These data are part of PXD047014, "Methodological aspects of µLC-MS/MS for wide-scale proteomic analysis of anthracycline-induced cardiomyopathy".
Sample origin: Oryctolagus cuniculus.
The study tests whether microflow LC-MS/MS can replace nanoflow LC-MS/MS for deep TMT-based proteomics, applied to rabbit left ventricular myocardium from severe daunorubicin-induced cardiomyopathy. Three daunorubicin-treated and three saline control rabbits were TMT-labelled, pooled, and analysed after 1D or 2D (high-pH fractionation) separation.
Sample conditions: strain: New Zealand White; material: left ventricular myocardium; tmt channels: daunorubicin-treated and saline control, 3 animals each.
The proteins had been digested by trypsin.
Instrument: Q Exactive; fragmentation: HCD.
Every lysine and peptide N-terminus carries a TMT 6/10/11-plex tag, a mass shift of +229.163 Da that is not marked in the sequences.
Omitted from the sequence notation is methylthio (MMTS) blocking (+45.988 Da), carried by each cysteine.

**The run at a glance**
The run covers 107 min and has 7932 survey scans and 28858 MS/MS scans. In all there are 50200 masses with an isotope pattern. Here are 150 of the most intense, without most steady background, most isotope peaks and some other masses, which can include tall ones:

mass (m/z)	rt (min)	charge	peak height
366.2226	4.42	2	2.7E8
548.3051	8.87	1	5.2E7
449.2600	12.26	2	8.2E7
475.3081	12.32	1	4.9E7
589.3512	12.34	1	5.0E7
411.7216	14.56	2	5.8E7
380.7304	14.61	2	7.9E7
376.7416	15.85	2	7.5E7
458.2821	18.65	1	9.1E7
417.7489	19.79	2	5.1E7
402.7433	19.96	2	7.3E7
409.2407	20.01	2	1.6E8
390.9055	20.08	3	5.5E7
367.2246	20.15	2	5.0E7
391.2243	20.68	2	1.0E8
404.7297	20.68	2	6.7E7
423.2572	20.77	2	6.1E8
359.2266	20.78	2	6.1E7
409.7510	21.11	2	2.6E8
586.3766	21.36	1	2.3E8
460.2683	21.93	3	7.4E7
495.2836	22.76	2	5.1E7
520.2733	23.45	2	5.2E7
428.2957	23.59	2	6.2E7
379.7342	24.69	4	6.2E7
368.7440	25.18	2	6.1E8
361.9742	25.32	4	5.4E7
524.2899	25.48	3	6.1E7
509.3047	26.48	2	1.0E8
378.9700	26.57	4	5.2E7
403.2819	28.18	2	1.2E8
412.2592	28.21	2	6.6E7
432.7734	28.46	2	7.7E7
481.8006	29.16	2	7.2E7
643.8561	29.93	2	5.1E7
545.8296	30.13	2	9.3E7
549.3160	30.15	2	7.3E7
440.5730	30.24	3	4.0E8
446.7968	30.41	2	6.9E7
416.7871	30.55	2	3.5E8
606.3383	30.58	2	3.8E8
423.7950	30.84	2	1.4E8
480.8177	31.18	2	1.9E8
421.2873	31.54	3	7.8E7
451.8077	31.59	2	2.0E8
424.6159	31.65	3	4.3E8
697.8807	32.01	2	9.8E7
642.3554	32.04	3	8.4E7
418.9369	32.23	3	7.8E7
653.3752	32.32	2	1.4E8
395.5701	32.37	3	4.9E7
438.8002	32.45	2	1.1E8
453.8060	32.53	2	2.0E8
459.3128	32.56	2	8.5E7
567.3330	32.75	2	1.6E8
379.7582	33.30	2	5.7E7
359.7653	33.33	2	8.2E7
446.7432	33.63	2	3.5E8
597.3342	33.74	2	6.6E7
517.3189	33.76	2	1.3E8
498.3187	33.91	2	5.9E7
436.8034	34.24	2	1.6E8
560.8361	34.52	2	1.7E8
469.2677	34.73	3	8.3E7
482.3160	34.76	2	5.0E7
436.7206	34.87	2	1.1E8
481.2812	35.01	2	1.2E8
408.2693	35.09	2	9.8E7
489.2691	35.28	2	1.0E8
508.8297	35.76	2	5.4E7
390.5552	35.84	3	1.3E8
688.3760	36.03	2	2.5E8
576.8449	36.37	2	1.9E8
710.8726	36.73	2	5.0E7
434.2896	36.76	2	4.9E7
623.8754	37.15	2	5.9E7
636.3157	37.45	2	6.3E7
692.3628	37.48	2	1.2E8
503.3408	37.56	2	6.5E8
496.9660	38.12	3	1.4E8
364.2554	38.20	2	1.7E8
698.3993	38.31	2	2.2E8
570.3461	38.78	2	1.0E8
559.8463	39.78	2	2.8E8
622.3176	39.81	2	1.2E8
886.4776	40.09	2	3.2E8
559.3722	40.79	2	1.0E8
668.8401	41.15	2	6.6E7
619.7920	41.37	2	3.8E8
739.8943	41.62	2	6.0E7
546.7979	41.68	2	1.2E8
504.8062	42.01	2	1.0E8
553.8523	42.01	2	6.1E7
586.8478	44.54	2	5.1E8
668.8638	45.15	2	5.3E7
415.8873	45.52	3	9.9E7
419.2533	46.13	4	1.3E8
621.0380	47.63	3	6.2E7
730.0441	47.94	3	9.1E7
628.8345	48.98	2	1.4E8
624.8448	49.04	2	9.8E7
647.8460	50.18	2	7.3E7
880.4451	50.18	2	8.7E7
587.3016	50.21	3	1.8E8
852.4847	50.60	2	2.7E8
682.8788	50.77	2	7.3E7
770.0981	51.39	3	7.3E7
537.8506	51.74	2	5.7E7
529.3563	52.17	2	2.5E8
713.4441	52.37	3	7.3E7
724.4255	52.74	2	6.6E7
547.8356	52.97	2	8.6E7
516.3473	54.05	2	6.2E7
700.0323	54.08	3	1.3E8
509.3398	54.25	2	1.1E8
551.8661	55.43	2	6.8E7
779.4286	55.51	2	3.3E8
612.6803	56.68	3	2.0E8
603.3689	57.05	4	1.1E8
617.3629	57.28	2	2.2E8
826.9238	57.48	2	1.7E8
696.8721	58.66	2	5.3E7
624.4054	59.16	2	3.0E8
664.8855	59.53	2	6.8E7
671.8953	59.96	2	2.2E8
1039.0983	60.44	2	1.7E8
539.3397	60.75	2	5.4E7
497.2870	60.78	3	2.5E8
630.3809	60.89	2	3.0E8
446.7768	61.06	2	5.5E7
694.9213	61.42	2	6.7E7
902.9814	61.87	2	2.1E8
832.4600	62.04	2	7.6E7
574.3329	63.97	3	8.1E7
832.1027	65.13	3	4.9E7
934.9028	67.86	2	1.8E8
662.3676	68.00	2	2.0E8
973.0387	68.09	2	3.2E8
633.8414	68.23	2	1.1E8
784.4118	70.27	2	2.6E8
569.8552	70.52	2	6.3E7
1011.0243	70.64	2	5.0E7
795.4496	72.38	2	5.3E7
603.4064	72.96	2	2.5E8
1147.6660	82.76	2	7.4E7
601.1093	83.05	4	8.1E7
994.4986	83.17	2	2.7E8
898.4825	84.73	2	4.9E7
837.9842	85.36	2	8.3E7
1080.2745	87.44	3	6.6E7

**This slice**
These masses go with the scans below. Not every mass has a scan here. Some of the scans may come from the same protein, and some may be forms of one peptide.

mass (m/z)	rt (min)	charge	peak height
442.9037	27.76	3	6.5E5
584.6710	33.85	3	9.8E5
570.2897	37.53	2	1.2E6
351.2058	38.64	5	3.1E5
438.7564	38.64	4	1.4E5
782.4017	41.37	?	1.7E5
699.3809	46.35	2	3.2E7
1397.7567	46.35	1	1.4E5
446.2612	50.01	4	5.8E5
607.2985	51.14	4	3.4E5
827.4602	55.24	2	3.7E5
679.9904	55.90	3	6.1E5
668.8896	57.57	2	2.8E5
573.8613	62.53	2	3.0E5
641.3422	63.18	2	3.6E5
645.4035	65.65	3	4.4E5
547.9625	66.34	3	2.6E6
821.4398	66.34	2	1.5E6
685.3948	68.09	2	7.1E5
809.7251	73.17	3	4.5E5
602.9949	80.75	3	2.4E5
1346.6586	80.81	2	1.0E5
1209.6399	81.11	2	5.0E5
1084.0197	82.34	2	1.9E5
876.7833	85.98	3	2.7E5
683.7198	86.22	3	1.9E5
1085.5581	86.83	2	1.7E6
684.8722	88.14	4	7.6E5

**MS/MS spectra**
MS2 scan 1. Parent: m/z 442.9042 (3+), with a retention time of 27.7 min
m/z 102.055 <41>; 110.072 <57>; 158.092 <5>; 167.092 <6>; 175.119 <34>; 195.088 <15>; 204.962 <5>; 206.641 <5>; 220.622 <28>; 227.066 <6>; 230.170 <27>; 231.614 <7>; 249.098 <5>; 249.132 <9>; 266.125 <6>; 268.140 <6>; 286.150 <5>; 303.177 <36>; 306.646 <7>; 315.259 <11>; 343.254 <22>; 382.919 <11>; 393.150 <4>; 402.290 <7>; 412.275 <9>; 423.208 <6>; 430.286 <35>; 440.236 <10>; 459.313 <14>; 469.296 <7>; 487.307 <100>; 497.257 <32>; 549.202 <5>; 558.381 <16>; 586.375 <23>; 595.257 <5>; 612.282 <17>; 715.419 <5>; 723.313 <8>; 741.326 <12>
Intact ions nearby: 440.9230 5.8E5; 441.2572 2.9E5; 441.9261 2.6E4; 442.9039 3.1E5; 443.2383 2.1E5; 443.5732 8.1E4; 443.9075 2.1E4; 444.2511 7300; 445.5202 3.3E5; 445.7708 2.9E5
Ion assignments:
175.12	y1 +R
303.18	y2 +Q
440.24	y3 +H
220.62	y3 2+
497.26	y4 +G
249.13	y4 2+
612.28	y5 +D
306.65	y5 2+
741.33	y6 +E
343.25	b1 +L
430.29	b2 +S
487.31	b3 +G
586.38	b4 +V
715.42	b5 +E
158.09	y1-NH3
286.15	y2-NH3
423.21	y3-NH3
595.26	y5-NH3
723.31	y6-H2O
412.28	b2-H2O
469.30	b3-H2O
315.26	a1
402.29	a2
459.31	a3
558.38	a4
167.09	internal GH-CO
195.09	internal GH
266.13	internal HQ
102.06	immonium E
110.07	immonium H
230.17	cleaved tag
Matches:
- LSGVEDGHQR (confidence 99%)
From: Collagen alpha-1(XV) chain (COL15A1, A0A5F9DSW3)

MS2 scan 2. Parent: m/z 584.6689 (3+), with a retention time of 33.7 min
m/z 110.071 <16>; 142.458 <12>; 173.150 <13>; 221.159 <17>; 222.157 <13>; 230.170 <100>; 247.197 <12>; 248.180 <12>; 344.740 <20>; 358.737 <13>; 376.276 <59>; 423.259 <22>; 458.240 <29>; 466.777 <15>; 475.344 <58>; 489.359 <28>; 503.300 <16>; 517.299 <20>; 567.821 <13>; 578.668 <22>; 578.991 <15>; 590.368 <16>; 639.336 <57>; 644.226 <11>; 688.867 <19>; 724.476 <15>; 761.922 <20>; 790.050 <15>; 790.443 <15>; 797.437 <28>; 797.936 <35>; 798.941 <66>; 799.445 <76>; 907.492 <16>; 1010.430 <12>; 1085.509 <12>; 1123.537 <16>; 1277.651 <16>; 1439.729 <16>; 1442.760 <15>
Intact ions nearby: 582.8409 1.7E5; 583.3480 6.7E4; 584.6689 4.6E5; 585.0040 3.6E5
Ion assignments:
376.28	y1 +K
475.34	y2 +V
590.37	y3 +D
907.49	y6 +STE
358.74	b2 2+ +KE
423.26	b3 2+ +E
466.78	b4 2+ +S
517.30	b5 2+ +T
1277.65	b7 +ED
639.34	b7 2+
688.87	b8 2+ +V
578.67	precursor-H2O 3+
578.99	precursor-NH3 3+
230.17	cleaved tag
Matches:
- KEESTEDVK (confidence 90%)
From: peptidylprolyl isomerase (FKBP7, G1TZ31)

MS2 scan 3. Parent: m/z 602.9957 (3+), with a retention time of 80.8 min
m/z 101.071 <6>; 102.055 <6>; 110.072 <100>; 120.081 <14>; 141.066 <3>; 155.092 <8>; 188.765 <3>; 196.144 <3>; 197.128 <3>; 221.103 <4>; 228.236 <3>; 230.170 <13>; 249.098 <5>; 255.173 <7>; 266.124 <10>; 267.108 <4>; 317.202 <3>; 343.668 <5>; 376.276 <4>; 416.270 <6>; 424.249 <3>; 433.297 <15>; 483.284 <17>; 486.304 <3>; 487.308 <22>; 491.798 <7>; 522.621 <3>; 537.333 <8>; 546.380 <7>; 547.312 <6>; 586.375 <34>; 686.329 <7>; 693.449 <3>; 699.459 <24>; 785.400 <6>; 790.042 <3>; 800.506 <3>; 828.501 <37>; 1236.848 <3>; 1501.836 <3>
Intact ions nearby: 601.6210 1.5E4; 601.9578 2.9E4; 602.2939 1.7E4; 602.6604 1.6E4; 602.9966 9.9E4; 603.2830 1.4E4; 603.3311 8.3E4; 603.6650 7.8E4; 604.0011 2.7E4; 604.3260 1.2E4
Ion assignments:
376.28	y1 +K
433.30	y2 +G
546.38	y3 +L
693.45	y4 +F
424.25	b2 +HG
537.33	b3 +I
686.33	b4 +C
343.67	b4 2+
785.40	b5 +V
416.27	y2-NH3
110.07	immonium H
120.08	immonium F
230.17	cleaved tag
Matches:
- HGICVVDDFLGK (confidence 99%)
From: hypoxia-inducible factor-proline dioxygenase (EGLN1, G1T4Z3)

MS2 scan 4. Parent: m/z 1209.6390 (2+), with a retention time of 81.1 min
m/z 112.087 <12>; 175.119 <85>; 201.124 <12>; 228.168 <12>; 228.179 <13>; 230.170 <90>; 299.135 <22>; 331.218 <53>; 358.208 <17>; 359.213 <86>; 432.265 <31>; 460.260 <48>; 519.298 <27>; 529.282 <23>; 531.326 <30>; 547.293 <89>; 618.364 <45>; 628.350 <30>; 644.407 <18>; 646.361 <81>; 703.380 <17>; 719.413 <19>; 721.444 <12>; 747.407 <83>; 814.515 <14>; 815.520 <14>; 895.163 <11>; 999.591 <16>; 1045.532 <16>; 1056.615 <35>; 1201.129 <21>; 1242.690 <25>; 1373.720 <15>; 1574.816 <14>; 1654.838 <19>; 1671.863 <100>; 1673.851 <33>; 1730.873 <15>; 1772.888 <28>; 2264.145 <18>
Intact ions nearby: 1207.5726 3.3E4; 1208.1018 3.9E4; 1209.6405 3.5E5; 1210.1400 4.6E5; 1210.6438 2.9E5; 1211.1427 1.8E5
Ion assignments:
175.12	y1 +R
531.33	y5
644.41	y6 +L
814.52	y8 +GL
999.59	y10 +GQ
1056.62	y11 +G
1242.69	y12 +W
1373.72	y13 +M
1574.82	y15 +SN
1671.86	y16 +P
1772.89	y17 +T
359.21	b1 +E
460.26	b2 +T
547.29	b3 +S
646.36	b4 +V
747.41	b5 +T
1045.53	b8 +PSN
358.21	y3-NH3
1654.84	y16-NH3
529.28	b3-H2O
628.35	b4-H2O
331.22	a1
432.27	a2
519.30	a3
618.36	a4
719.41	a5
1201.13	precursor-NH3 2+
201.12	internal VT
299.14	internal PSN
112.09	immonium R-NH3
230.17	cleaved tag
815.52	y8 isotope
Matches:
- ETSVTPSNMWGGQGLLGVSIR (confidence 99%)
From: Golgi reassembly stacking protein 2 (GORASP2, G1T3U1)

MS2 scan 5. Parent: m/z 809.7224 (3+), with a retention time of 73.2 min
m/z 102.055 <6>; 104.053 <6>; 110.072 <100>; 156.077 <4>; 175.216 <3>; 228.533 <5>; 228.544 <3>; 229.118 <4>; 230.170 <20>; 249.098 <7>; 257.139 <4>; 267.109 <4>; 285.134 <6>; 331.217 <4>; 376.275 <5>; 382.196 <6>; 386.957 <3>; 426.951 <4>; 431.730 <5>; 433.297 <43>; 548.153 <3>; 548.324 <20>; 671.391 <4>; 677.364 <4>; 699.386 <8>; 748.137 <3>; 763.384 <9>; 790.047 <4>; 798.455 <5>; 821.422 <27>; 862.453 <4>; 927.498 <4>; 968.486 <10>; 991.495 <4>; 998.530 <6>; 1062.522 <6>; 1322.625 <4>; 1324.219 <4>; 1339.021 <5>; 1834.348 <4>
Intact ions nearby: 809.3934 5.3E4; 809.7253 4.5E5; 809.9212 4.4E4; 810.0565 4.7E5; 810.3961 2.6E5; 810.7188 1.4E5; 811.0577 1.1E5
Ion assignments:
376.28	y1 +K
433.30	y2 +G
548.32	y3 +N[+0.9840]
677.36	y4 +E
821.42	y6 +GS
968.49	y7 +F
763.38	b5
862.45	b6 +V
991.50	b7 +E
1322.63	b10 +AME
699.39	b5-CH4SO
798.46	b6-CH4SO
927.50	b7-CH4SO
998.53	b8-CH4SO
331.22	a1
229.12	internal VE
249.10	internal EH-H2O
257.14	internal HF-CO
267.11	internal EH
285.13	internal HF
102.06	immonium E
104.05	immonium M
110.07	immonium H
230.17	cleaved tag
Matches:
- EGM[+15.9949]SIVEAMEHFGSEN[+0.9840]GK (confidence 99%)
From: Peptidyl-prolyl cis-trans isomerase A (PPIA, Q9TTC6)

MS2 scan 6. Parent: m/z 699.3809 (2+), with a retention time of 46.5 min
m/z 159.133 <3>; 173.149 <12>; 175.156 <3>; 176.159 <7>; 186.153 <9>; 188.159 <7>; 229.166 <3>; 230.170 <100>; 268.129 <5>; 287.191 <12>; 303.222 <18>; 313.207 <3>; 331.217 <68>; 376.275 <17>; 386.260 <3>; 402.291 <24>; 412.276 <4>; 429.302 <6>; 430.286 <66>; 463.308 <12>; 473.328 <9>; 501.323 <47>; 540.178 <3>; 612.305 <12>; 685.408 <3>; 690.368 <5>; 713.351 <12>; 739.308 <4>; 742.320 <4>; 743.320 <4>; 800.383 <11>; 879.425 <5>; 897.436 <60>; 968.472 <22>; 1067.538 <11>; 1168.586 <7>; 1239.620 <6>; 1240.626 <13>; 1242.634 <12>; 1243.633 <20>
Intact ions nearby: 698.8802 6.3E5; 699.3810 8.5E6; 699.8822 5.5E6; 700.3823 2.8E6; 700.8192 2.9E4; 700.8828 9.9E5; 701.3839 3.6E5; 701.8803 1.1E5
Ion assignments:
376.28	y1 +K
463.31	y2 +S
612.31	y3 +C
713.35	y4 +T
800.38	y5 +S
897.44	y6 +P
968.47	y7 +A
1067.54	y8 +V
331.22	b1 +T
430.29	b2 +V
501.32	b3 +A
685.41	b5 +PS
879.43	y6-H2O
412.28	b2-H2O
303.22	a1
402.29	a2
473.33	a3
690.37	precursor-H2O 2+
230.17	cleaved tag
Matches:
- TVAPSTCSK (confidence 99%)
From: Ig gamma chain C region (P01870)

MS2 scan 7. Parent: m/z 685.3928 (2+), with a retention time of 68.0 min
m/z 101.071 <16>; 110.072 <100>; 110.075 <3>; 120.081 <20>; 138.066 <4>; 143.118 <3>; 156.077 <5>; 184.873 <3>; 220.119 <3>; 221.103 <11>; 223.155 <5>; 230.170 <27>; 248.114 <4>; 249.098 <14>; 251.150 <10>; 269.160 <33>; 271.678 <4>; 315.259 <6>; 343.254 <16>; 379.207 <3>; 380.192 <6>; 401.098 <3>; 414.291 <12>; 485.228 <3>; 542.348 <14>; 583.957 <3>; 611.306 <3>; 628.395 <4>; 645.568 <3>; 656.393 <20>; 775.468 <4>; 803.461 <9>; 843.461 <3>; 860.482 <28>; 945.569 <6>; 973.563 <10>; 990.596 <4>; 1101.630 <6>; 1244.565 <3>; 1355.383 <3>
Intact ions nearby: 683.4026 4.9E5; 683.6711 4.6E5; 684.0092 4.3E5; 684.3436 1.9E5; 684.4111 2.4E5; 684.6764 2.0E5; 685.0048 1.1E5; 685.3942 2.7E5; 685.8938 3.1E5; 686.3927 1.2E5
Ion assignments:
269.16	y2 +HL
343.25	b1 +I
414.29	b2 +A
542.35	b3 +Q
656.39	b4 +N
803.46	b5 +F
860.48	b6 +G
973.56	b7 +L
1101.63	b8 +Q
251.15	y2-H2O
379.21	y3-H2O
380.19	y3-NH3
843.46	b6-NH3
315.26	a1
628.40	a4
775.47	a5
945.57	a7
101.07	immonium Q
110.07	immonium H
120.08	immonium F
230.17	cleaved tag
Matches:
- IAQNFGLQHL (confidence 99%)
From: Adenylate kinase 4, mitochondrial (AK4, G1SYD2)

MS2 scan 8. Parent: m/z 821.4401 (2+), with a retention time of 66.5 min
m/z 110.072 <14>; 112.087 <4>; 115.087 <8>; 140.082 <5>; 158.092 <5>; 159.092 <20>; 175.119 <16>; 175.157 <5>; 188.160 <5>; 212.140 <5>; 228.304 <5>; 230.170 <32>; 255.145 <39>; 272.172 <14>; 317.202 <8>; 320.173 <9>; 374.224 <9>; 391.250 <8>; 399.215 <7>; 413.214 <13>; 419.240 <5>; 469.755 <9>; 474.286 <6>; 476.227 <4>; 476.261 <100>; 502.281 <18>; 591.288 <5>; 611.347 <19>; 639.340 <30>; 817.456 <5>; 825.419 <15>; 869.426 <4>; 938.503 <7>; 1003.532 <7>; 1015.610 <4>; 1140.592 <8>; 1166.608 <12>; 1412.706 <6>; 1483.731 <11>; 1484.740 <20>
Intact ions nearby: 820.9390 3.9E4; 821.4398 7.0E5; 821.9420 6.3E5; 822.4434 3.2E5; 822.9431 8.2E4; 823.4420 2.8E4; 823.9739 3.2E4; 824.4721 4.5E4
Ion assignments:
175.12	y1 +R
272.17	y2 +P
419.24	y3 +F
476.26	y4 +G
591.29	y5 +D
817.46	y7 +LL
1003.53	y8 +W
1140.59	y9 +H
317.20	b1 +S
374.22	b2 +G
502.28	b3 +Q
639.34	b4 +H
825.42	b5 +W
938.50	b6 +L
469.76	b6 2+
1166.61	b8 +LD
158.09	y1-NH3
255.15	y2-NH3
474.29	a3
611.35	a4
110.07	immonium H
112.09	immonium R-NH3
159.09	immonium W
230.17	cleaved tag
Matches:
- SGQHWLLDGFPR (confidence 99%)
From: Adenylate kinase 4, mitochondrial (AK4, G1SYD2)

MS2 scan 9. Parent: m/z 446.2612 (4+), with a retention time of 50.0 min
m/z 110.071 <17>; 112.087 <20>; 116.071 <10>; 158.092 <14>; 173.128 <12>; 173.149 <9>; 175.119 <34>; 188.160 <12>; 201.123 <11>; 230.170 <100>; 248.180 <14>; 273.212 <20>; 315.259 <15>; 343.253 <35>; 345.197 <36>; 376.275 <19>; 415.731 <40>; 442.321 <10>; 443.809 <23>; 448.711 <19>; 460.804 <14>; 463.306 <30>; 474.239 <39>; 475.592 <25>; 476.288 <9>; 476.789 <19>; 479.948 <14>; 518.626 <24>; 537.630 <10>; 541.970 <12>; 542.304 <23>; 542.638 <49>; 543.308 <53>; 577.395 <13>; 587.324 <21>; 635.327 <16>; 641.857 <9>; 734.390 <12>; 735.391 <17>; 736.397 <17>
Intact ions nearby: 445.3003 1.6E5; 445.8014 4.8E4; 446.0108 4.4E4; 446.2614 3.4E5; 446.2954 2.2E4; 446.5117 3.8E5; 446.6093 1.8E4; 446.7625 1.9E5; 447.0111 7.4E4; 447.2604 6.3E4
Ion assignments: nothing assigned
Matches: unidentified

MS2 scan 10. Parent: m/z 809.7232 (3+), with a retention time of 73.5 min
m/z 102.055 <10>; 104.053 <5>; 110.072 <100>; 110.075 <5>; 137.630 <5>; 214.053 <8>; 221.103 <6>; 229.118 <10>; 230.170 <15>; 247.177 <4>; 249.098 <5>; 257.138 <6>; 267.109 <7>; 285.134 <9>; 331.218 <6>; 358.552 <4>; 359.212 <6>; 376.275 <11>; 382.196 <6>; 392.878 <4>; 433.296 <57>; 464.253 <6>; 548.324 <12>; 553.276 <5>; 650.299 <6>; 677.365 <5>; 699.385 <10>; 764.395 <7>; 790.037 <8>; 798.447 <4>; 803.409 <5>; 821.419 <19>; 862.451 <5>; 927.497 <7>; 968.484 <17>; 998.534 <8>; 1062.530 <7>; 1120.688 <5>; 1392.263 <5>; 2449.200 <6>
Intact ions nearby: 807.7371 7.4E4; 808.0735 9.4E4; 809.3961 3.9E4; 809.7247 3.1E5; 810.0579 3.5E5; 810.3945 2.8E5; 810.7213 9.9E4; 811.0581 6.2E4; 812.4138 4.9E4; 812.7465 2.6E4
Same precursor as scan 5 and at about the same time. Shared peaks include that scan's b6, y1, y2, y3, y4, y6 and y7.
Ion assignments:
376.28	y1 +K
433.30	y2 +G
548.32	y3 +N[+0.9840]
677.37	y4 +E
764.40	y5 +S
821.42	y6 +G
968.48	y7 +F
553.28	y8 2+ +H
359.21	b1 +E
650.30	b4 +GM[+15.9949]S
862.45	b6 +IV
1062.53	b8 +EA
803.41	y6-H2O
699.39	b5-CH4SO
927.50	b7-CH4SO
998.53	b8-CH4SO
331.22	a1
229.12	internal VE
249.10	internal EH-H2O
257.14	internal HF-CO
267.11	internal EH
285.13	internal HF
102.06	immonium E
104.05	immonium M
110.07	immonium H
230.17	cleaved tag
Matches:
- EGM[+15.9949]SIVEAMEHFGSEN[+0.9840]GK (confidence 99%)
From: Peptidyl-prolyl cis-trans isomerase A (PPIA, Q9TTC6)

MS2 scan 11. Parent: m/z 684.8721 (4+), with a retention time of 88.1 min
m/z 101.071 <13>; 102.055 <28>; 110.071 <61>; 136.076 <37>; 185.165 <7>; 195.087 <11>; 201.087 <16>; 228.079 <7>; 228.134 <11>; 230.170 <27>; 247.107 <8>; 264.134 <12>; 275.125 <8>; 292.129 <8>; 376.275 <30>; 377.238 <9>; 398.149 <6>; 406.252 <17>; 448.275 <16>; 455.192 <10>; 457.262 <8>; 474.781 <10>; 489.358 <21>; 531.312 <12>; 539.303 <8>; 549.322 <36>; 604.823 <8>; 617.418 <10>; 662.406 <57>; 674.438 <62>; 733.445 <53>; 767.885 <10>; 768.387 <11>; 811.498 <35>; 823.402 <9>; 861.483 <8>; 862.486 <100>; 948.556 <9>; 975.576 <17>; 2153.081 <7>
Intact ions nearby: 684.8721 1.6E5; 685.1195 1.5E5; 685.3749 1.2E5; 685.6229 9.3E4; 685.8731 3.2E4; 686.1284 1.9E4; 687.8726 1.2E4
Ion assignments:
376.28	y1 +K
489.36	y2 +L
617.42	y3 +Q
674.44	y4 +G
811.50	y5 +H
406.25	y5 2+
948.56	y6 +H
474.78	y6 2+
539.30	y7 2+ +E
604.82	y8 2+ +M
767.89	y10 2+ +YY
377.24	b1 +F
448.28	b2 +A
549.32	b3 +T
662.41	b4 +L
733.45	b5 +A
862.49	b6 +E
975.58	b7 +L
823.40	y11-NH3 2+
531.31	b3-H2O
195.09	internal HG
201.09	internal AE
228.13	internal VQ
264.13	internal QY-CO
275.13	internal HH
292.13	internal QY
398.15	internal MEH
455.19	internal QYY
101.07	immonium Q
102.06	immonium E
110.07	immonium H
136.08	immonium Y
230.17	cleaved tag
768.39	y10 2+ isotope
Matches:
- FATLAELVQYYMEHHGQLK (confidence 99%)
From: Tyrosine-protein phosphatase non-receptor type (PTPN11, G1SLZ8)

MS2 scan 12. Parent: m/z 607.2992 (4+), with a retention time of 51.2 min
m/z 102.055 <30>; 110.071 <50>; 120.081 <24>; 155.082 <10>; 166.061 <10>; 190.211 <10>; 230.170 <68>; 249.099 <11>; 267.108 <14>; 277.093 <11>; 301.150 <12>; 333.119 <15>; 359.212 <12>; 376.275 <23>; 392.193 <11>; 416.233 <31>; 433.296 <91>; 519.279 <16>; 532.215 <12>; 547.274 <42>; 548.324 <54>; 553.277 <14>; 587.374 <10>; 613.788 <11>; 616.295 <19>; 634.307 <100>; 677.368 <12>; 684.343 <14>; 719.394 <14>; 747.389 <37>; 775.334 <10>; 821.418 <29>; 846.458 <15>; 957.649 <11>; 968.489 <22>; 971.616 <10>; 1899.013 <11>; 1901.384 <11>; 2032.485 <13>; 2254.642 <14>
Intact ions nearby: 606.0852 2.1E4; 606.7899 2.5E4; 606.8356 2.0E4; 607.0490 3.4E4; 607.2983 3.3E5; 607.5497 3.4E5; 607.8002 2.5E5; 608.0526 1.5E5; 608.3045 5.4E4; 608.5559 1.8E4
Against scan 10, this peptide measures about 0.98 Da lighter. Shared peaks include scan 10's b1, y1 and y2.
Ion assignments:
376.28	y1 +K
433.30	y2 +G
359.21	b1 +E
416.23	b2 +G
547.27	b3 +M
634.31	b4 +S
747.39	b5 +I
846.46	b6 +V
616.30	b4-H2O
519.28	a3
719.39	a5
249.10	internal EH-H2O
267.11	internal EH
102.06	immonium E
110.07	immonium H
120.08	immonium F
230.17	cleaved tag
Matches:
- EGMSIVEAM[+15.9949]EHFGSENGK (confidence 90%)
From: Peptidyl-prolyl cis-trans isomerase A (PPIA, Q9TTC6)

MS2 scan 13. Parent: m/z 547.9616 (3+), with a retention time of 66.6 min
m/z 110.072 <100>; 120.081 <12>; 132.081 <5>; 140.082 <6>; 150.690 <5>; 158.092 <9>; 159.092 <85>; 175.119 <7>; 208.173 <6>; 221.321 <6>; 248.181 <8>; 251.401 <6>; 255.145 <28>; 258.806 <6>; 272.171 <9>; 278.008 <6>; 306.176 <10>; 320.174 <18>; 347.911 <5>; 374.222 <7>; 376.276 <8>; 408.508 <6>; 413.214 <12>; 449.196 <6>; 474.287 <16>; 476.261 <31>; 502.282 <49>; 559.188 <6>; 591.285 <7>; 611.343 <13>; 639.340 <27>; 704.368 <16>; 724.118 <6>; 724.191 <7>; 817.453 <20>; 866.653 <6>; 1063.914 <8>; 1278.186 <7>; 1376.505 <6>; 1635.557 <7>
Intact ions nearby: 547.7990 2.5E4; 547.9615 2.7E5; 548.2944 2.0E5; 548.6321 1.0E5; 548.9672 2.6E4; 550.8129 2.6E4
The same neutral mass as scan 8, in a different charge state and at about the same time. Recurring here: that scan's b2, b3, b4, y1, y2, y4, y5 and y7.
Ion assignments:
175.12	y1 +R
272.17	y2 +P
476.26	y4 +GF
591.29	y5 +D
704.37	y6 +L
817.45	y7 +L
374.22	b2 +SG
502.28	b3 +Q
639.34	b4 +H
320.17	b4 2+
413.21	b5 2+ +W
158.09	y1-NH3
255.15	y2-NH3
474.29	a3
611.34	a4
110.07	immonium H
120.08	immonium F
159.09	immonium W
Matches:
- SGQHWLLDGFPR (confidence 99%)
From: Adenylate kinase 4, mitochondrial (AK4, G1SYD2)

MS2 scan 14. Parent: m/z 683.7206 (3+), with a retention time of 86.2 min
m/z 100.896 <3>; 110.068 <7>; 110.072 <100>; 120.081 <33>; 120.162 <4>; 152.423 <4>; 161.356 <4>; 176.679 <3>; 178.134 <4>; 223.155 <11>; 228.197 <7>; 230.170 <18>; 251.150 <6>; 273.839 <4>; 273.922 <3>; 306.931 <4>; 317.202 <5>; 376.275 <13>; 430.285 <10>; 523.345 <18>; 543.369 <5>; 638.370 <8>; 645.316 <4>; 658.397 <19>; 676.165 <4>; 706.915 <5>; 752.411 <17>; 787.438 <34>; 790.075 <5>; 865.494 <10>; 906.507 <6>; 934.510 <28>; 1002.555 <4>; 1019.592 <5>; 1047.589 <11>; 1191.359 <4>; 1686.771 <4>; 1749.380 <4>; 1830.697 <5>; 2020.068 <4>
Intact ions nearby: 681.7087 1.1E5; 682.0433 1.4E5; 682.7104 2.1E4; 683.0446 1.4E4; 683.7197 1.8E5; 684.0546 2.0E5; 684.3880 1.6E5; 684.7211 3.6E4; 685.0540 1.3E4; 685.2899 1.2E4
Ion assignments:
376.28	y1 +K
523.35	y2 +F
638.37	y3 +D
752.41	y4 +N
865.49	y5 +I
1002.56	y6 +H
317.20	b1 +S
430.29	b2 +I
543.37	b3 +I
658.40	b4 +D
787.44	b5 +E
934.51	b6 +F
1047.59	b7 +L
906.51	a6
1019.59	a7
223.16	internal LH-CO
251.15	internal LH
110.07	immonium H
120.08	immonium F
230.17	cleaved tag
Matches:
- SIIDEFLHINDFK (confidence 99%)
From: Eukaryotic translation initiation factor 4 gamma 3 (EIF4G3, A0A5F9DPD7)

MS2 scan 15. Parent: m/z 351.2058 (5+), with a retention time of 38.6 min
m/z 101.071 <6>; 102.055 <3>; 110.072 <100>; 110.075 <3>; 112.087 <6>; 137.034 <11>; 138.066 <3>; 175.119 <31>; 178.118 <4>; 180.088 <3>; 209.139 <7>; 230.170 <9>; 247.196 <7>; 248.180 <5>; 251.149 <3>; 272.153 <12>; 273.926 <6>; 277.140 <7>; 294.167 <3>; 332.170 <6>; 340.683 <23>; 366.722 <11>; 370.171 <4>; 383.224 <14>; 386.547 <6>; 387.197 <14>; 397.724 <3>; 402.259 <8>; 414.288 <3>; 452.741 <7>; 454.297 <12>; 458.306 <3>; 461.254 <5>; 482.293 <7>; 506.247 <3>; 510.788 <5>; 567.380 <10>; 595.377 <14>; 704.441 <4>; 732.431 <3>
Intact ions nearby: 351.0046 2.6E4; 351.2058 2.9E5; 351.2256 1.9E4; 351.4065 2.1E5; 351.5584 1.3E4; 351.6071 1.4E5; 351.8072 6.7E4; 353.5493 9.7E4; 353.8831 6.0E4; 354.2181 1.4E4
Ion assignments:
175.12	y1 +R
387.20	y3 +PD
272.15	y4 2+ +R
340.68	y5 2+ +H
461.25	y7 2+ +QL
510.79	y8 2+ +V
386.55	y9 3+ +H
383.22	b1 +H[+15.9949]
482.29	b2 +V
595.38	b3 +L
732.43	b4 +H
366.72	b4 2+
370.17	y3-NH3
332.17	y5-NH3 2+
452.74	y7-NH3 2+
454.30	a2
567.38	a3
704.44	a4
251.15	internal LH
294.17	internal HR
506.25	internal HRPD
101.07	immonium Q
110.07	immonium H
112.09	immonium R-NH3
230.17	cleaved tag
Matches:
- H[+15.9949]VLHVQLHRPDR (confidence 90%)
From: Heterogeneous nuclear ribonucleoprotein L (HNRNPL, G1U3I5)

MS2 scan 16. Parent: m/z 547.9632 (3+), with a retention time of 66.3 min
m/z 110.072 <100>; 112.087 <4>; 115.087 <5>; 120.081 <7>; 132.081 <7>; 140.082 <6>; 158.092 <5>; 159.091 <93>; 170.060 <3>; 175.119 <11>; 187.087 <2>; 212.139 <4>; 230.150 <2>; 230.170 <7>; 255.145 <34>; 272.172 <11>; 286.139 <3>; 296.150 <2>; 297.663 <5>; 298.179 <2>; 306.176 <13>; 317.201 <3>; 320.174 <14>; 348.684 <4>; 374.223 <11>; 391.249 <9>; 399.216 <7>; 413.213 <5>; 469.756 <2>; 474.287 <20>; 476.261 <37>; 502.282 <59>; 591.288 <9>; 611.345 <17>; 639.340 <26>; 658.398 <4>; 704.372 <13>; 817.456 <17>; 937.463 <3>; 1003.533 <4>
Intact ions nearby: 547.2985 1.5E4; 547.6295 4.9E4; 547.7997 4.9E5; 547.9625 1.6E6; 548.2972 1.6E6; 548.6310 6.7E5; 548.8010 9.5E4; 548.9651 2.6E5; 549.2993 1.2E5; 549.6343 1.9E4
The same neutral mass as scan 8, at another charge and at about the same time. Recurring here: that scan's b4, b6 2+, y1, y2, y4, y5, y7 and y8.
Ion assignments:
175.12	y1 +R
272.17	y2 +P
476.26	y4 +GF
591.29	y5 +D
296.15	y5 2+
704.37	y6 +L
817.46	y7 +L
1003.53	y8 +W
317.20	b1 +S
374.22	b2 +G
502.28	b3 +Q
639.34	b4 +H
320.17	b4 2+
413.21	b5 2+ +W
469.76	b6 2+ +L
158.09	y1-NH3
255.15	y2-NH3
474.29	a3
611.35	a4
286.14	internal LDG
110.07	immonium H
112.09	immonium R-NH3
120.08	immonium F
159.09	immonium W
230.17	cleaved tag
Matches:
- SGQHWLLDGFPR (confidence 99%)
From: Adenylate kinase 4, mitochondrial (AK4, G1SYD2)

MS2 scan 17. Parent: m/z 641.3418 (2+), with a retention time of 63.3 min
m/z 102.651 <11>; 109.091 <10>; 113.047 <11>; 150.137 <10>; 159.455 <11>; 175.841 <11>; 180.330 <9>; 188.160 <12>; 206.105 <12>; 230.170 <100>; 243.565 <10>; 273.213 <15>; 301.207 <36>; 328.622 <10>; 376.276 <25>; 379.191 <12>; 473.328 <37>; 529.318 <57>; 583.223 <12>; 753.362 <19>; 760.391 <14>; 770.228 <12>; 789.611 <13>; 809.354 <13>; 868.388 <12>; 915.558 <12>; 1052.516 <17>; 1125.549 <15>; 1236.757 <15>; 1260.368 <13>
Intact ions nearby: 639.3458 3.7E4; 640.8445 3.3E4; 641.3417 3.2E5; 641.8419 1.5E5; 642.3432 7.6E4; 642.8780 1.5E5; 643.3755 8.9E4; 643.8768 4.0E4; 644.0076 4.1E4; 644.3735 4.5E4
Ion assignments:
376.28	y1 +K
473.33	y2 +P
753.36	y4 +MC
868.39	y5 +D
301.21	b1 +A
529.32	b3 +ID
809.35	b5 +MC
273.21	a1
230.17	cleaved tag
Matches:
- AIDMCPK (confidence 98%)
From: DnaJ homolog subfamily C member 7 (DNAJC7, G1T520)

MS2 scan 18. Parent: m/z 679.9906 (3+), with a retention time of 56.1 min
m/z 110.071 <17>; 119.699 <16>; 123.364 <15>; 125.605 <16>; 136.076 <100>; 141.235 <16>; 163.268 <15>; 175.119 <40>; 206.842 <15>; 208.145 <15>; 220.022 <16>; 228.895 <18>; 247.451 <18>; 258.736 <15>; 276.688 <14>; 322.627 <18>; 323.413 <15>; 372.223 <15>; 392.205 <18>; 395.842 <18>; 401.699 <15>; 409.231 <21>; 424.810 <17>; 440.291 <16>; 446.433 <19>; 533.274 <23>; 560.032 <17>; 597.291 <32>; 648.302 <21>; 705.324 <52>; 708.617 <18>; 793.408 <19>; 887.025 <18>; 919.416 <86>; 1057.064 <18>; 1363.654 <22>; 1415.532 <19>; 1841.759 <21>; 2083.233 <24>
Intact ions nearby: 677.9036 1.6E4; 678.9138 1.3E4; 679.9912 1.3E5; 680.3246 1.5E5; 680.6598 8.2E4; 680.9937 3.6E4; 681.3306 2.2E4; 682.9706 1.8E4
Ion assignments: nothing assigned
Matches: none found

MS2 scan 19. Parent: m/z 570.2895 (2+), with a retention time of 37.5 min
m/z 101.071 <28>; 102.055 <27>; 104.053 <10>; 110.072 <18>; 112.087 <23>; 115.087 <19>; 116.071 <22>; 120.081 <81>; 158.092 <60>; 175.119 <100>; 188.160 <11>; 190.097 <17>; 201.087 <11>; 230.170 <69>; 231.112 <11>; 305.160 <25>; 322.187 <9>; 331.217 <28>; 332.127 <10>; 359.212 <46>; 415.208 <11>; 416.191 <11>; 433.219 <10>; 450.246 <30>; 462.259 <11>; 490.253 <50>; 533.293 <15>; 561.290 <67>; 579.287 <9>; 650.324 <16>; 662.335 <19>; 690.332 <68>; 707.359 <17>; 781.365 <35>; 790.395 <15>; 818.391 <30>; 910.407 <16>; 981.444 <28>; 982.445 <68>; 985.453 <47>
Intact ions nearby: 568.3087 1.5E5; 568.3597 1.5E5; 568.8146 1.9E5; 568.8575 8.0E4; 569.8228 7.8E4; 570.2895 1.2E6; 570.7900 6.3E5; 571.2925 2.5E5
Ion assignments:
175.12	y1 +R
322.19	y2 +F
450.25	y3 +Q
579.29	y4 +E
650.32	y5 +A
781.37	y6 +M
359.21	b1 +E
490.25	b2 +M
561.29	b3 +A
690.33	b4 +E
818.39	b5 +Q
158.09	y1-NH3
305.16	y2-NH3
433.22	y3-NH3
331.22	a1
462.26	a2
533.29	a3
662.34	a4
790.40	a5
201.09	internal AE
332.13	internal MAE
101.07	immonium Q
102.06	immonium E
104.05	immonium M
112.09	immonium R-NH3
120.08	immonium F
230.17	cleaved tag
Matches:
- EMAEQFR (confidence 99%)
From: FAS-associated factor 1 (FAF1, A0A5F9DB02)

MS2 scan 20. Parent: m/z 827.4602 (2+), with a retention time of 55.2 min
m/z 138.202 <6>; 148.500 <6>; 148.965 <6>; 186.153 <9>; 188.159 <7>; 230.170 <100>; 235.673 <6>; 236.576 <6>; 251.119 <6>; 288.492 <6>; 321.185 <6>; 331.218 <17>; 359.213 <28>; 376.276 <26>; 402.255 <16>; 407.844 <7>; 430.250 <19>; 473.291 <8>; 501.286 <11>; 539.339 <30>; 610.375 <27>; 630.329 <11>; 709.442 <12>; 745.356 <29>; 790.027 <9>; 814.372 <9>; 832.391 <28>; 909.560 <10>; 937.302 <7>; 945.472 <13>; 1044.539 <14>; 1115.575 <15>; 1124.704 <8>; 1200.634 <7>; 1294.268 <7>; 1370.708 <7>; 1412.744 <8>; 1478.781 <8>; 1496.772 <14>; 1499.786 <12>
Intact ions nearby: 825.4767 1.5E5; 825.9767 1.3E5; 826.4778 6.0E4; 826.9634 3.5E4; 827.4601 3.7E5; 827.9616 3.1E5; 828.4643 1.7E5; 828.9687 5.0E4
Ion assignments:
376.28	y1 +K
539.34	y2 +Y
610.38	y3 +A
709.44	y4 +V
909.56	y6 +SL
359.21	b1 +E
430.25	b2 +A
501.29	b3 +A
630.33	b4 +E
745.36	b5 +N[+0.9840]
832.39	b6 +S
945.47	b7 +L
1044.54	b8 +V
1115.58	b9 +A
814.37	b6-H2O
331.22	a1
402.26	a2
473.29	a3
230.17	cleaved tag
Matches:
- EAAEN[+0.9840]SLVAYK (confidence 99%)
From: 14-3-3 protein epsilon (YWHAE, A0A5F9DHA9)

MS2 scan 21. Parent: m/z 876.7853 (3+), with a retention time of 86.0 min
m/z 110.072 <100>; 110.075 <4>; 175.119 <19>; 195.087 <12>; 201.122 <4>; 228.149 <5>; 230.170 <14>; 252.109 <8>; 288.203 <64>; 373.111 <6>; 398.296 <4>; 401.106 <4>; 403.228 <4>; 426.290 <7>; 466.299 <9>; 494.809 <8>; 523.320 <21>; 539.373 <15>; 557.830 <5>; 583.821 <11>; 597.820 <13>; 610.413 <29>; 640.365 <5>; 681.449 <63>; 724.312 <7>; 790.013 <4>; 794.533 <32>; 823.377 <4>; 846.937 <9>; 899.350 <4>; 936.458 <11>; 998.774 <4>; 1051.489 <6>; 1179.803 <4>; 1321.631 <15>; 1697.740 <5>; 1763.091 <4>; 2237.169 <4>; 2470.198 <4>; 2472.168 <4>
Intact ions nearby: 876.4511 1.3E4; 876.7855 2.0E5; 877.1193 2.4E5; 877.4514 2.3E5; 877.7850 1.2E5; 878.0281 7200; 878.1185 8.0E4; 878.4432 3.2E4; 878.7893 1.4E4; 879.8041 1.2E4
Ion assignments:
175.12	y1 +R
288.20	y2 +I
403.23	y3 +D
724.31	y6 +TAC
823.38	y7 +V
936.46	y8 +L
1051.49	y9 +D
1321.63	y13
1697.74	y17
426.29	b2 +PV
539.37	b3 +I
610.41	b4 +A
681.45	b5 +A
794.53	b6 +I
466.30	b7 2+ +H
494.81	b8 2+ +G
523.32	b9 2+ +G
597.82	b10 2+ +C
846.94	b16 2+
398.30	a2
195.09	internal HG
201.12	internal VT
252.11	internal HGG
401.11	internal HGGC
110.07	immonium H
230.17	cleaved tag
Matches:
- PVIAAIHGGCIGGGVDLVTACDIR (confidence 99%)
From: Heterogeneous nuclear ribonucleoprotein L (HNRNPL, G1U3I5)

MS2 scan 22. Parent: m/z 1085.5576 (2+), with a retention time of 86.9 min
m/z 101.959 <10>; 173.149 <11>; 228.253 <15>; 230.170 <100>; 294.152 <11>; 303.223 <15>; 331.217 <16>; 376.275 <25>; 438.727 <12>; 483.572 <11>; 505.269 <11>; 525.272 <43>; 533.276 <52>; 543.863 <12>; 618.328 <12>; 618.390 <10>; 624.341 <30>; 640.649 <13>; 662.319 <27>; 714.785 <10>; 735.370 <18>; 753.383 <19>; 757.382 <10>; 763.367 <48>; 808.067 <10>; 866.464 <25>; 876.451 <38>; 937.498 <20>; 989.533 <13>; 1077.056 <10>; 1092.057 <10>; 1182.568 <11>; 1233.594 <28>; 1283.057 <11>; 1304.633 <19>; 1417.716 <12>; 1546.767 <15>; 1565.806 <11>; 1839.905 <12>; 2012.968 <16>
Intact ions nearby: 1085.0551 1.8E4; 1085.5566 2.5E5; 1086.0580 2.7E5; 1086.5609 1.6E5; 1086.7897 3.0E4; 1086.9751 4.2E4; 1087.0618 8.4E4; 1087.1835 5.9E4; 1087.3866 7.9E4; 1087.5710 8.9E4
Ion assignments:
376.28	y1 +K
525.27	y2 +C
624.34	y3 +V
753.38	y4 +E
866.46	y5 +I
937.50	y6 +A
1839.91	y14
331.22	b1 +T
533.28	b3 +SD
662.32	b4 +E
763.37	b5 +T
876.45	b6 +L
989.53	b7 +L
1233.59	b9 +ED
1304.63	b10 +A
1417.72	b11 +I
1546.77	b12 +E
735.37	y4-H2O
303.22	a1
230.17	cleaved tag
Matches:
- TSDETLLEDAIEVCK (confidence 99%)
From: Ubiquitin carboxyl-terminal hydrolase (UCHL3, U3KMW7)

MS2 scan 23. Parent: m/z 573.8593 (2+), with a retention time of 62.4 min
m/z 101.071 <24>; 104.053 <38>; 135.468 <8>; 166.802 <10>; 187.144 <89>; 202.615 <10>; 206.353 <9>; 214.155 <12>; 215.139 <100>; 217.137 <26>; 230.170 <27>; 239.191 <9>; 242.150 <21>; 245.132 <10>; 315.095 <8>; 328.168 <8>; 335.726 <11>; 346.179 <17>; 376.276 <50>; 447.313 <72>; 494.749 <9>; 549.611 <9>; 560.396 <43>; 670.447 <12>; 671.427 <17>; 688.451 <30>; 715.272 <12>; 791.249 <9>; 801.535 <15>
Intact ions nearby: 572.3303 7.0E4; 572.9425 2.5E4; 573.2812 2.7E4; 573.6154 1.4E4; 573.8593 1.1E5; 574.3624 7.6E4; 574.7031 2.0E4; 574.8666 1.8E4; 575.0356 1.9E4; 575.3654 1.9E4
Ion assignments: nothing assigned
Matches: not identified

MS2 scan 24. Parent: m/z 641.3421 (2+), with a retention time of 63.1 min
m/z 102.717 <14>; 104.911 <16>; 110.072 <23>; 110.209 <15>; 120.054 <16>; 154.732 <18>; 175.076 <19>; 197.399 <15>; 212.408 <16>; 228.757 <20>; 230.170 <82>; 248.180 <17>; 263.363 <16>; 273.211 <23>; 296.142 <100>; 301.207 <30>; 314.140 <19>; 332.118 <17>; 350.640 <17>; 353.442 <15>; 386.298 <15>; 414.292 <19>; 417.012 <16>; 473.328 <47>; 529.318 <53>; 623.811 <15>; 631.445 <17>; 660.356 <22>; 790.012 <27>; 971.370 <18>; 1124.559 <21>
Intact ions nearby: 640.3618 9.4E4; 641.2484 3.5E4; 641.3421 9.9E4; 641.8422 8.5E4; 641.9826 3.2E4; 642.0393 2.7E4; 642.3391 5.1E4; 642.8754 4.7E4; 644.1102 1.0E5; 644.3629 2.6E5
The same precursor as scan 17 and at about the same time. Shared peaks include that scan's b1, b3 and y2.
Ion assignments:
473.33	y2 +PK
301.21	b1 +A
414.29	b2 +I
529.32	b3 +D
660.36	b4 +M
273.21	a1
386.30	a2
230.17	cleaved tag
Matches:
- AIDMCPK (confidence 98%)
From: DnaJ homolog subfamily C member 7 (DNAJC7, G1T520)

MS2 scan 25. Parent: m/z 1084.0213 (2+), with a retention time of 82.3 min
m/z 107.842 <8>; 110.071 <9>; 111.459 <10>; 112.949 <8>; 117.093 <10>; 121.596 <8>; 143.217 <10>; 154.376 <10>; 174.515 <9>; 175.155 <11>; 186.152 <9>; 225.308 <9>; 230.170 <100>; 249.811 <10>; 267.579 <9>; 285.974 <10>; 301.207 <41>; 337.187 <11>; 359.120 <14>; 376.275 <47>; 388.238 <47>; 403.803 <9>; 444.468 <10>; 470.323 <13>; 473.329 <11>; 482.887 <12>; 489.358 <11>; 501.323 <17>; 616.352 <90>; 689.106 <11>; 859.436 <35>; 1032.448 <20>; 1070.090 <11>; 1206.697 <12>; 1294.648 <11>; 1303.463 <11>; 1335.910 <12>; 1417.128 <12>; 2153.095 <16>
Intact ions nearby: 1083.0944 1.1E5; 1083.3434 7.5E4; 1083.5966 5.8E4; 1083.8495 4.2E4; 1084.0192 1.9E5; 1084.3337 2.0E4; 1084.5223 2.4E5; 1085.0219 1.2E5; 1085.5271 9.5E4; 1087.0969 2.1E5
Ion assignments:
376.28	y1 +K
489.36	y2 +L
1032.45	y7
301.21	b1 +A
388.24	b2 +S
501.32	b3 +L
616.35	b4 +N[+0.9840]
859.44	b7 +GAD
473.33	a3
359.12	internal N[+0.9840]GAD
230.17	cleaved tag
Matches:
- ASLN[+0.9840]GADIYSGCCTLK (confidence 65%)
- another sequence or form (confidence 35%)
From: Heterogeneous nuclear ribonucleoprotein L (HNRNPL, G1U3I5), if the peptide is right

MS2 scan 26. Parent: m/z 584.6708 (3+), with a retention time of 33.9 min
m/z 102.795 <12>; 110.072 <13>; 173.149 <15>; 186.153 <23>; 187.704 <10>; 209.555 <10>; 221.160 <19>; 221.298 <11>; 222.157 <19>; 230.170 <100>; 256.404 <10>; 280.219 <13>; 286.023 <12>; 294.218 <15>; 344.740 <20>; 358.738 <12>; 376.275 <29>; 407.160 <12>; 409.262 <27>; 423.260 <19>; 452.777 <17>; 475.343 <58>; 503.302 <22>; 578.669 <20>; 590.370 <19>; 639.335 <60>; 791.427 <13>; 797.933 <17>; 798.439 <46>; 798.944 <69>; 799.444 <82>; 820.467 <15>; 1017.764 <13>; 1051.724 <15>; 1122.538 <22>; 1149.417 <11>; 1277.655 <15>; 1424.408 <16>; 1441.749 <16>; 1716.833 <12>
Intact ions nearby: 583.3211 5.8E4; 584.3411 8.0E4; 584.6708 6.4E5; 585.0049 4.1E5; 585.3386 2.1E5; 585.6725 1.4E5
The same precursor as scan 2 and at about the same time. The peaks in common include that scan's b2 2+, b3 2+, b7, b7 2+, y1, y2 and y3.
Ion assignments:
376.28	y1 +K
475.34	y2 +V
590.37	y3 +D
820.47	y5 +TE
294.22	b1 2+ +K
358.74	b2 2+ +E
423.26	b3 2+ +E
1277.66	b7
639.34	b7 2+
578.67	precursor-H2O 3+
230.17	cleaved tag
Matches:
- KEESTEDVK (confidence 99%)
From: peptidylprolyl isomerase (FKBP7, G1TZ31)

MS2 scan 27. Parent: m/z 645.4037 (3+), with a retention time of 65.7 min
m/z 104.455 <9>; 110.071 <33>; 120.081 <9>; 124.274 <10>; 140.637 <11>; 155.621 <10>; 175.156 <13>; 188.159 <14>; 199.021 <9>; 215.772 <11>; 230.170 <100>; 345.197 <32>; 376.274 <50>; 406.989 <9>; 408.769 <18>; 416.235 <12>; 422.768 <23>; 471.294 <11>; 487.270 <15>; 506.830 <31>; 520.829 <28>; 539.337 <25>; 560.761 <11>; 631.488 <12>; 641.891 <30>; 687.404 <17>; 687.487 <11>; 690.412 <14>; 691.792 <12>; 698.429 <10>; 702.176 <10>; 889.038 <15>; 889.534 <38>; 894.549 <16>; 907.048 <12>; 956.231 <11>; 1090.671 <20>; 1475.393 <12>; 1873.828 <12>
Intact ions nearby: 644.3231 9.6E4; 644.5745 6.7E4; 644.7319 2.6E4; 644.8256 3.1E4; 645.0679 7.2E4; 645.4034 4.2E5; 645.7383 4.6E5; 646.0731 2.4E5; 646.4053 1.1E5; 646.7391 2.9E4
Ion assignments:
376.27	y1 +K
539.34	y2 +Y
894.55	y5 +IEL
1090.67	y7 +PV
345.20	b1 +D
416.24	b2 +A
487.27	b3 +A
422.77	b4 2+ +K
471.29	b5 2+ +P
520.83	b6 2+ +V
641.89	b8 2+ +IE
698.43	b9 2+ +L
230.17	cleaved tag
Matches:
- DAAKPVIELYK (confidence 99%)
From: Adenylate kinase 4, mitochondrial (AK4, G1SYD2)

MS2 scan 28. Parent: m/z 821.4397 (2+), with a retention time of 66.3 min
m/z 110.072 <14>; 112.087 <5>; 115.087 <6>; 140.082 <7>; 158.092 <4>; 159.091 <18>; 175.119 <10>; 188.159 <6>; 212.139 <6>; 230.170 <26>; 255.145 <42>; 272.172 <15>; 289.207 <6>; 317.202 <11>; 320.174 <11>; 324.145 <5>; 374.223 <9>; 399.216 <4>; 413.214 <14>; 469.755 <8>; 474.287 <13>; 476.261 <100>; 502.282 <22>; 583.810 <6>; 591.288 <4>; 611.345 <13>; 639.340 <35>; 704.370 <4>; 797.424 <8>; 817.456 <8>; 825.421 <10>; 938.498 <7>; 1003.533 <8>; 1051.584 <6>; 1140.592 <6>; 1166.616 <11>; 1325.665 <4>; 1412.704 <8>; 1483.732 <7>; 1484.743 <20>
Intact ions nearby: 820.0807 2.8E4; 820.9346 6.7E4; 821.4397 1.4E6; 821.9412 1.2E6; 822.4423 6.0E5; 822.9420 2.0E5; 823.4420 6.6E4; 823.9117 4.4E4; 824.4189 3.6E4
Same precursor as scan 8 and at about the same time. Recurring here: scan 8's b8, y1, y2, y4, y5, y7, y8 and y9.
Ion assignments:
175.12	y1 +R
272.17	y2 +P
476.26	y4 +GF
591.29	y5 +D
704.37	y6 +L
817.46	y7 +L
1003.53	y8 +W
1140.59	y9 +H
1325.67	y11 +GQ
317.20	b1 +S
374.22	b2 +G
502.28	b3 +Q
639.34	b4 +H
825.42	b5 +W
938.50	b6 +L
469.76	b6 2+
1051.58	b7 +L
1166.62	b8 +D
583.81	b8 2+
158.09	y1-NH3
255.15	y2-NH3
289.21	a1
474.29	a3
611.35	a4
797.42	a5
324.15	internal HW
110.07	immonium H
112.09	immonium R-NH3
159.09	immonium W
230.17	cleaved tag
Matches:
- SGQHWLLDGFPR (confidence 99%)
From: Adenylate kinase 4, mitochondrial (AK4, G1SYD2)

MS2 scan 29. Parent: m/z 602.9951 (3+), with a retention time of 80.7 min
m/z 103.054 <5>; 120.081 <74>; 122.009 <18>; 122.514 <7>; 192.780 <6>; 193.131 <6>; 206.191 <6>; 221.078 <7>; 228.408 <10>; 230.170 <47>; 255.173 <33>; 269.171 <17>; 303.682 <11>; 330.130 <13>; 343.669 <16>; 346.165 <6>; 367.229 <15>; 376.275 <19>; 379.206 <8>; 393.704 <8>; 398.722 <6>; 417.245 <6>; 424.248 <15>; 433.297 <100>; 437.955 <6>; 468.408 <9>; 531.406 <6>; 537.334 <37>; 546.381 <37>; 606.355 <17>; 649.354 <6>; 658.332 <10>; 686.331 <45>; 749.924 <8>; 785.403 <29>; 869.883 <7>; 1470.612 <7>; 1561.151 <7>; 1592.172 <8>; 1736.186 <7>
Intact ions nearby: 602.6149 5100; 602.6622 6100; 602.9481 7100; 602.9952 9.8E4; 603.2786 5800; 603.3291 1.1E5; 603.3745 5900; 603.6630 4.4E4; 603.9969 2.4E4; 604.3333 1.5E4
Same precursor as scan 3 and at about the same time. Shared peaks include scan 3's b2, b3, b4, b4 2+, b5, y1, y2 and y3.
Ion assignments:
376.28	y1 +K
433.30	y2 +G
546.38	y3 +L
367.23	b1 +H
424.25	b2 +G
537.33	b3 +I
269.17	b3 2+
686.33	b4 +C
343.67	b4 2+
785.40	b5 +V
658.33	a4
330.13	internal VDD
120.08	immonium F
230.17	cleaved tag
Matches:
- HGICVVDDFLGK (confidence 99%)
From: hypoxia-inducible factor-proline dioxygenase (EGLN1, G1T4Z3)

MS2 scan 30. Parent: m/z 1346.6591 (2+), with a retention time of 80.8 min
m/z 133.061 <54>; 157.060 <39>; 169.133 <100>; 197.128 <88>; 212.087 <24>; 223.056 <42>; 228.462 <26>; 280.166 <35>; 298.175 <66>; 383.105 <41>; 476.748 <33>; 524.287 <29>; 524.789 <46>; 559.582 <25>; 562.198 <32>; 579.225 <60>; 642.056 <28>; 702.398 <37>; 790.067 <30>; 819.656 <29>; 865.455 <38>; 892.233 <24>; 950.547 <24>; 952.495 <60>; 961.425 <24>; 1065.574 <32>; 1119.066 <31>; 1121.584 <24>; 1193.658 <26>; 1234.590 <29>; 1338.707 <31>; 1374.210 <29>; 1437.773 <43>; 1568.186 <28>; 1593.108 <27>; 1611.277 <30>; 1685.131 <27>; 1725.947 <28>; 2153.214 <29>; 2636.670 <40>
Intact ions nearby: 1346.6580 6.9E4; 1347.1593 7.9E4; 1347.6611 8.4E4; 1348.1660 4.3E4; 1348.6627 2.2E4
Ion assignments:
133.06	y1 +N
383.11	y3 +TC
579.23	y5 +PV
702.40	b5
865.46	b6 +Y
952.50	b7 +S
1065.57	b8 +L
1338.71	b11 +SSV
1437.77	b12 +V
562.20	y5-NH3
280.17	internal PVT-H2O
298.18	internal PVT
Matches:
- QSSGLYSLSSVVSVTSSSQPVTCN (confidence 90%)
From: Ig gamma chain C region (P01870)

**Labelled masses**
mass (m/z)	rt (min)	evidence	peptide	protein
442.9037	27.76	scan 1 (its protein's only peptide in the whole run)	LSGVEDGHQR	COL15A1 (rests on one peptide)
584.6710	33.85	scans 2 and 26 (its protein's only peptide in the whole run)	KEESTEDVK	FKBP7 (rests on one peptide)
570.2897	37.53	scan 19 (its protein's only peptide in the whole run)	EMAEQFR	FAF1 (rests on one peptide)
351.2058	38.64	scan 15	H[+15.9949]VLHVQLHRPDR	HNRNPL
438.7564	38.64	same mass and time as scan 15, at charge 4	H[+15.9949]VLHVQLHRPDR	HNRNPL
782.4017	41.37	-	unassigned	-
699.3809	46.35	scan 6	TVAPSTCSK	Ig gamma chain C region (P01870)
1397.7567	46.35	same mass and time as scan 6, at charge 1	TVAPSTCSK	Ig gamma chain C region (P01870)
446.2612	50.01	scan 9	unassigned	-
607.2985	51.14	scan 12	EGMSIVEAM[+15.9949]EHFGSENGK	PPIA
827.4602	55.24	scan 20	EAAEN[+0.9840]SLVAYK	YWHAE
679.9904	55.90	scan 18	unassigned	-
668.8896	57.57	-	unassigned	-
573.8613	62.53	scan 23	unassigned	-
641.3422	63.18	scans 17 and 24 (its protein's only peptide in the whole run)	AIDMCPK	DNAJC7 (rests on one peptide)
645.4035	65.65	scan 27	DAAKPVIELYK	AK4
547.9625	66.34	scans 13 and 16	SGQHWLLDGFPR	AK4
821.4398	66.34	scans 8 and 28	SGQHWLLDGFPR	AK4
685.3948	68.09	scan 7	IAQNFGLQHL	AK4
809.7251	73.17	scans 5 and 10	EGM[+15.9949]SIVEAMEHFGSEN[+0.9840]GK	PPIA
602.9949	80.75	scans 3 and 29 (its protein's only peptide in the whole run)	HGICVVDDFLGK	EGLN1 (rests on one peptide)
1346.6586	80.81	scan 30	QSSGLYSLSSVVSVTSSSQPVTCN	Ig gamma chain C region (P01870)
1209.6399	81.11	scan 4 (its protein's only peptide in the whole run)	ETSVTPSNMWGGQGLLGVSIR	GORASP2 (rests on one peptide)
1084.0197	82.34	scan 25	ASLN[+0.9840]GADIYSGCCTLK (uncertain)	HNRNPL, if the peptide is right
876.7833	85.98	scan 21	PVIAAIHGGCIGGGVDLVTACDIR	HNRNPL
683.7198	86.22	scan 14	SIIDEFLHINDFK	EIF4G3
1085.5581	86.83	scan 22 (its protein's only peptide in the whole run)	TSDETLLEDAIEVCK	UCHL3 (rests on one peptide)
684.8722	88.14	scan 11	FATLAELVQYYMEHHGQLK	PTPN11

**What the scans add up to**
- Scans 6 and 30: 2 peptides of Ig gamma chain C region (P01870). These scans cover residues 58-81 and 94-102 of its 323 residues.
- Scans 7, 8, 13, 16, 27 and 28: 3 peptides of Adenylate kinase 4, mitochondrial (AK4, G1SYD2). These scans cover residues 25-34, 81-92 and 176-186 of its 223 residues.
- Scans 15 and 21: 2 peptides of Heterogeneous nuclear ribonucleoprotein L (HNRNPL, G1U3I5). These scans cover residues 616-627 and 712-735 of its 763 residues. Scan 25 may belong here too.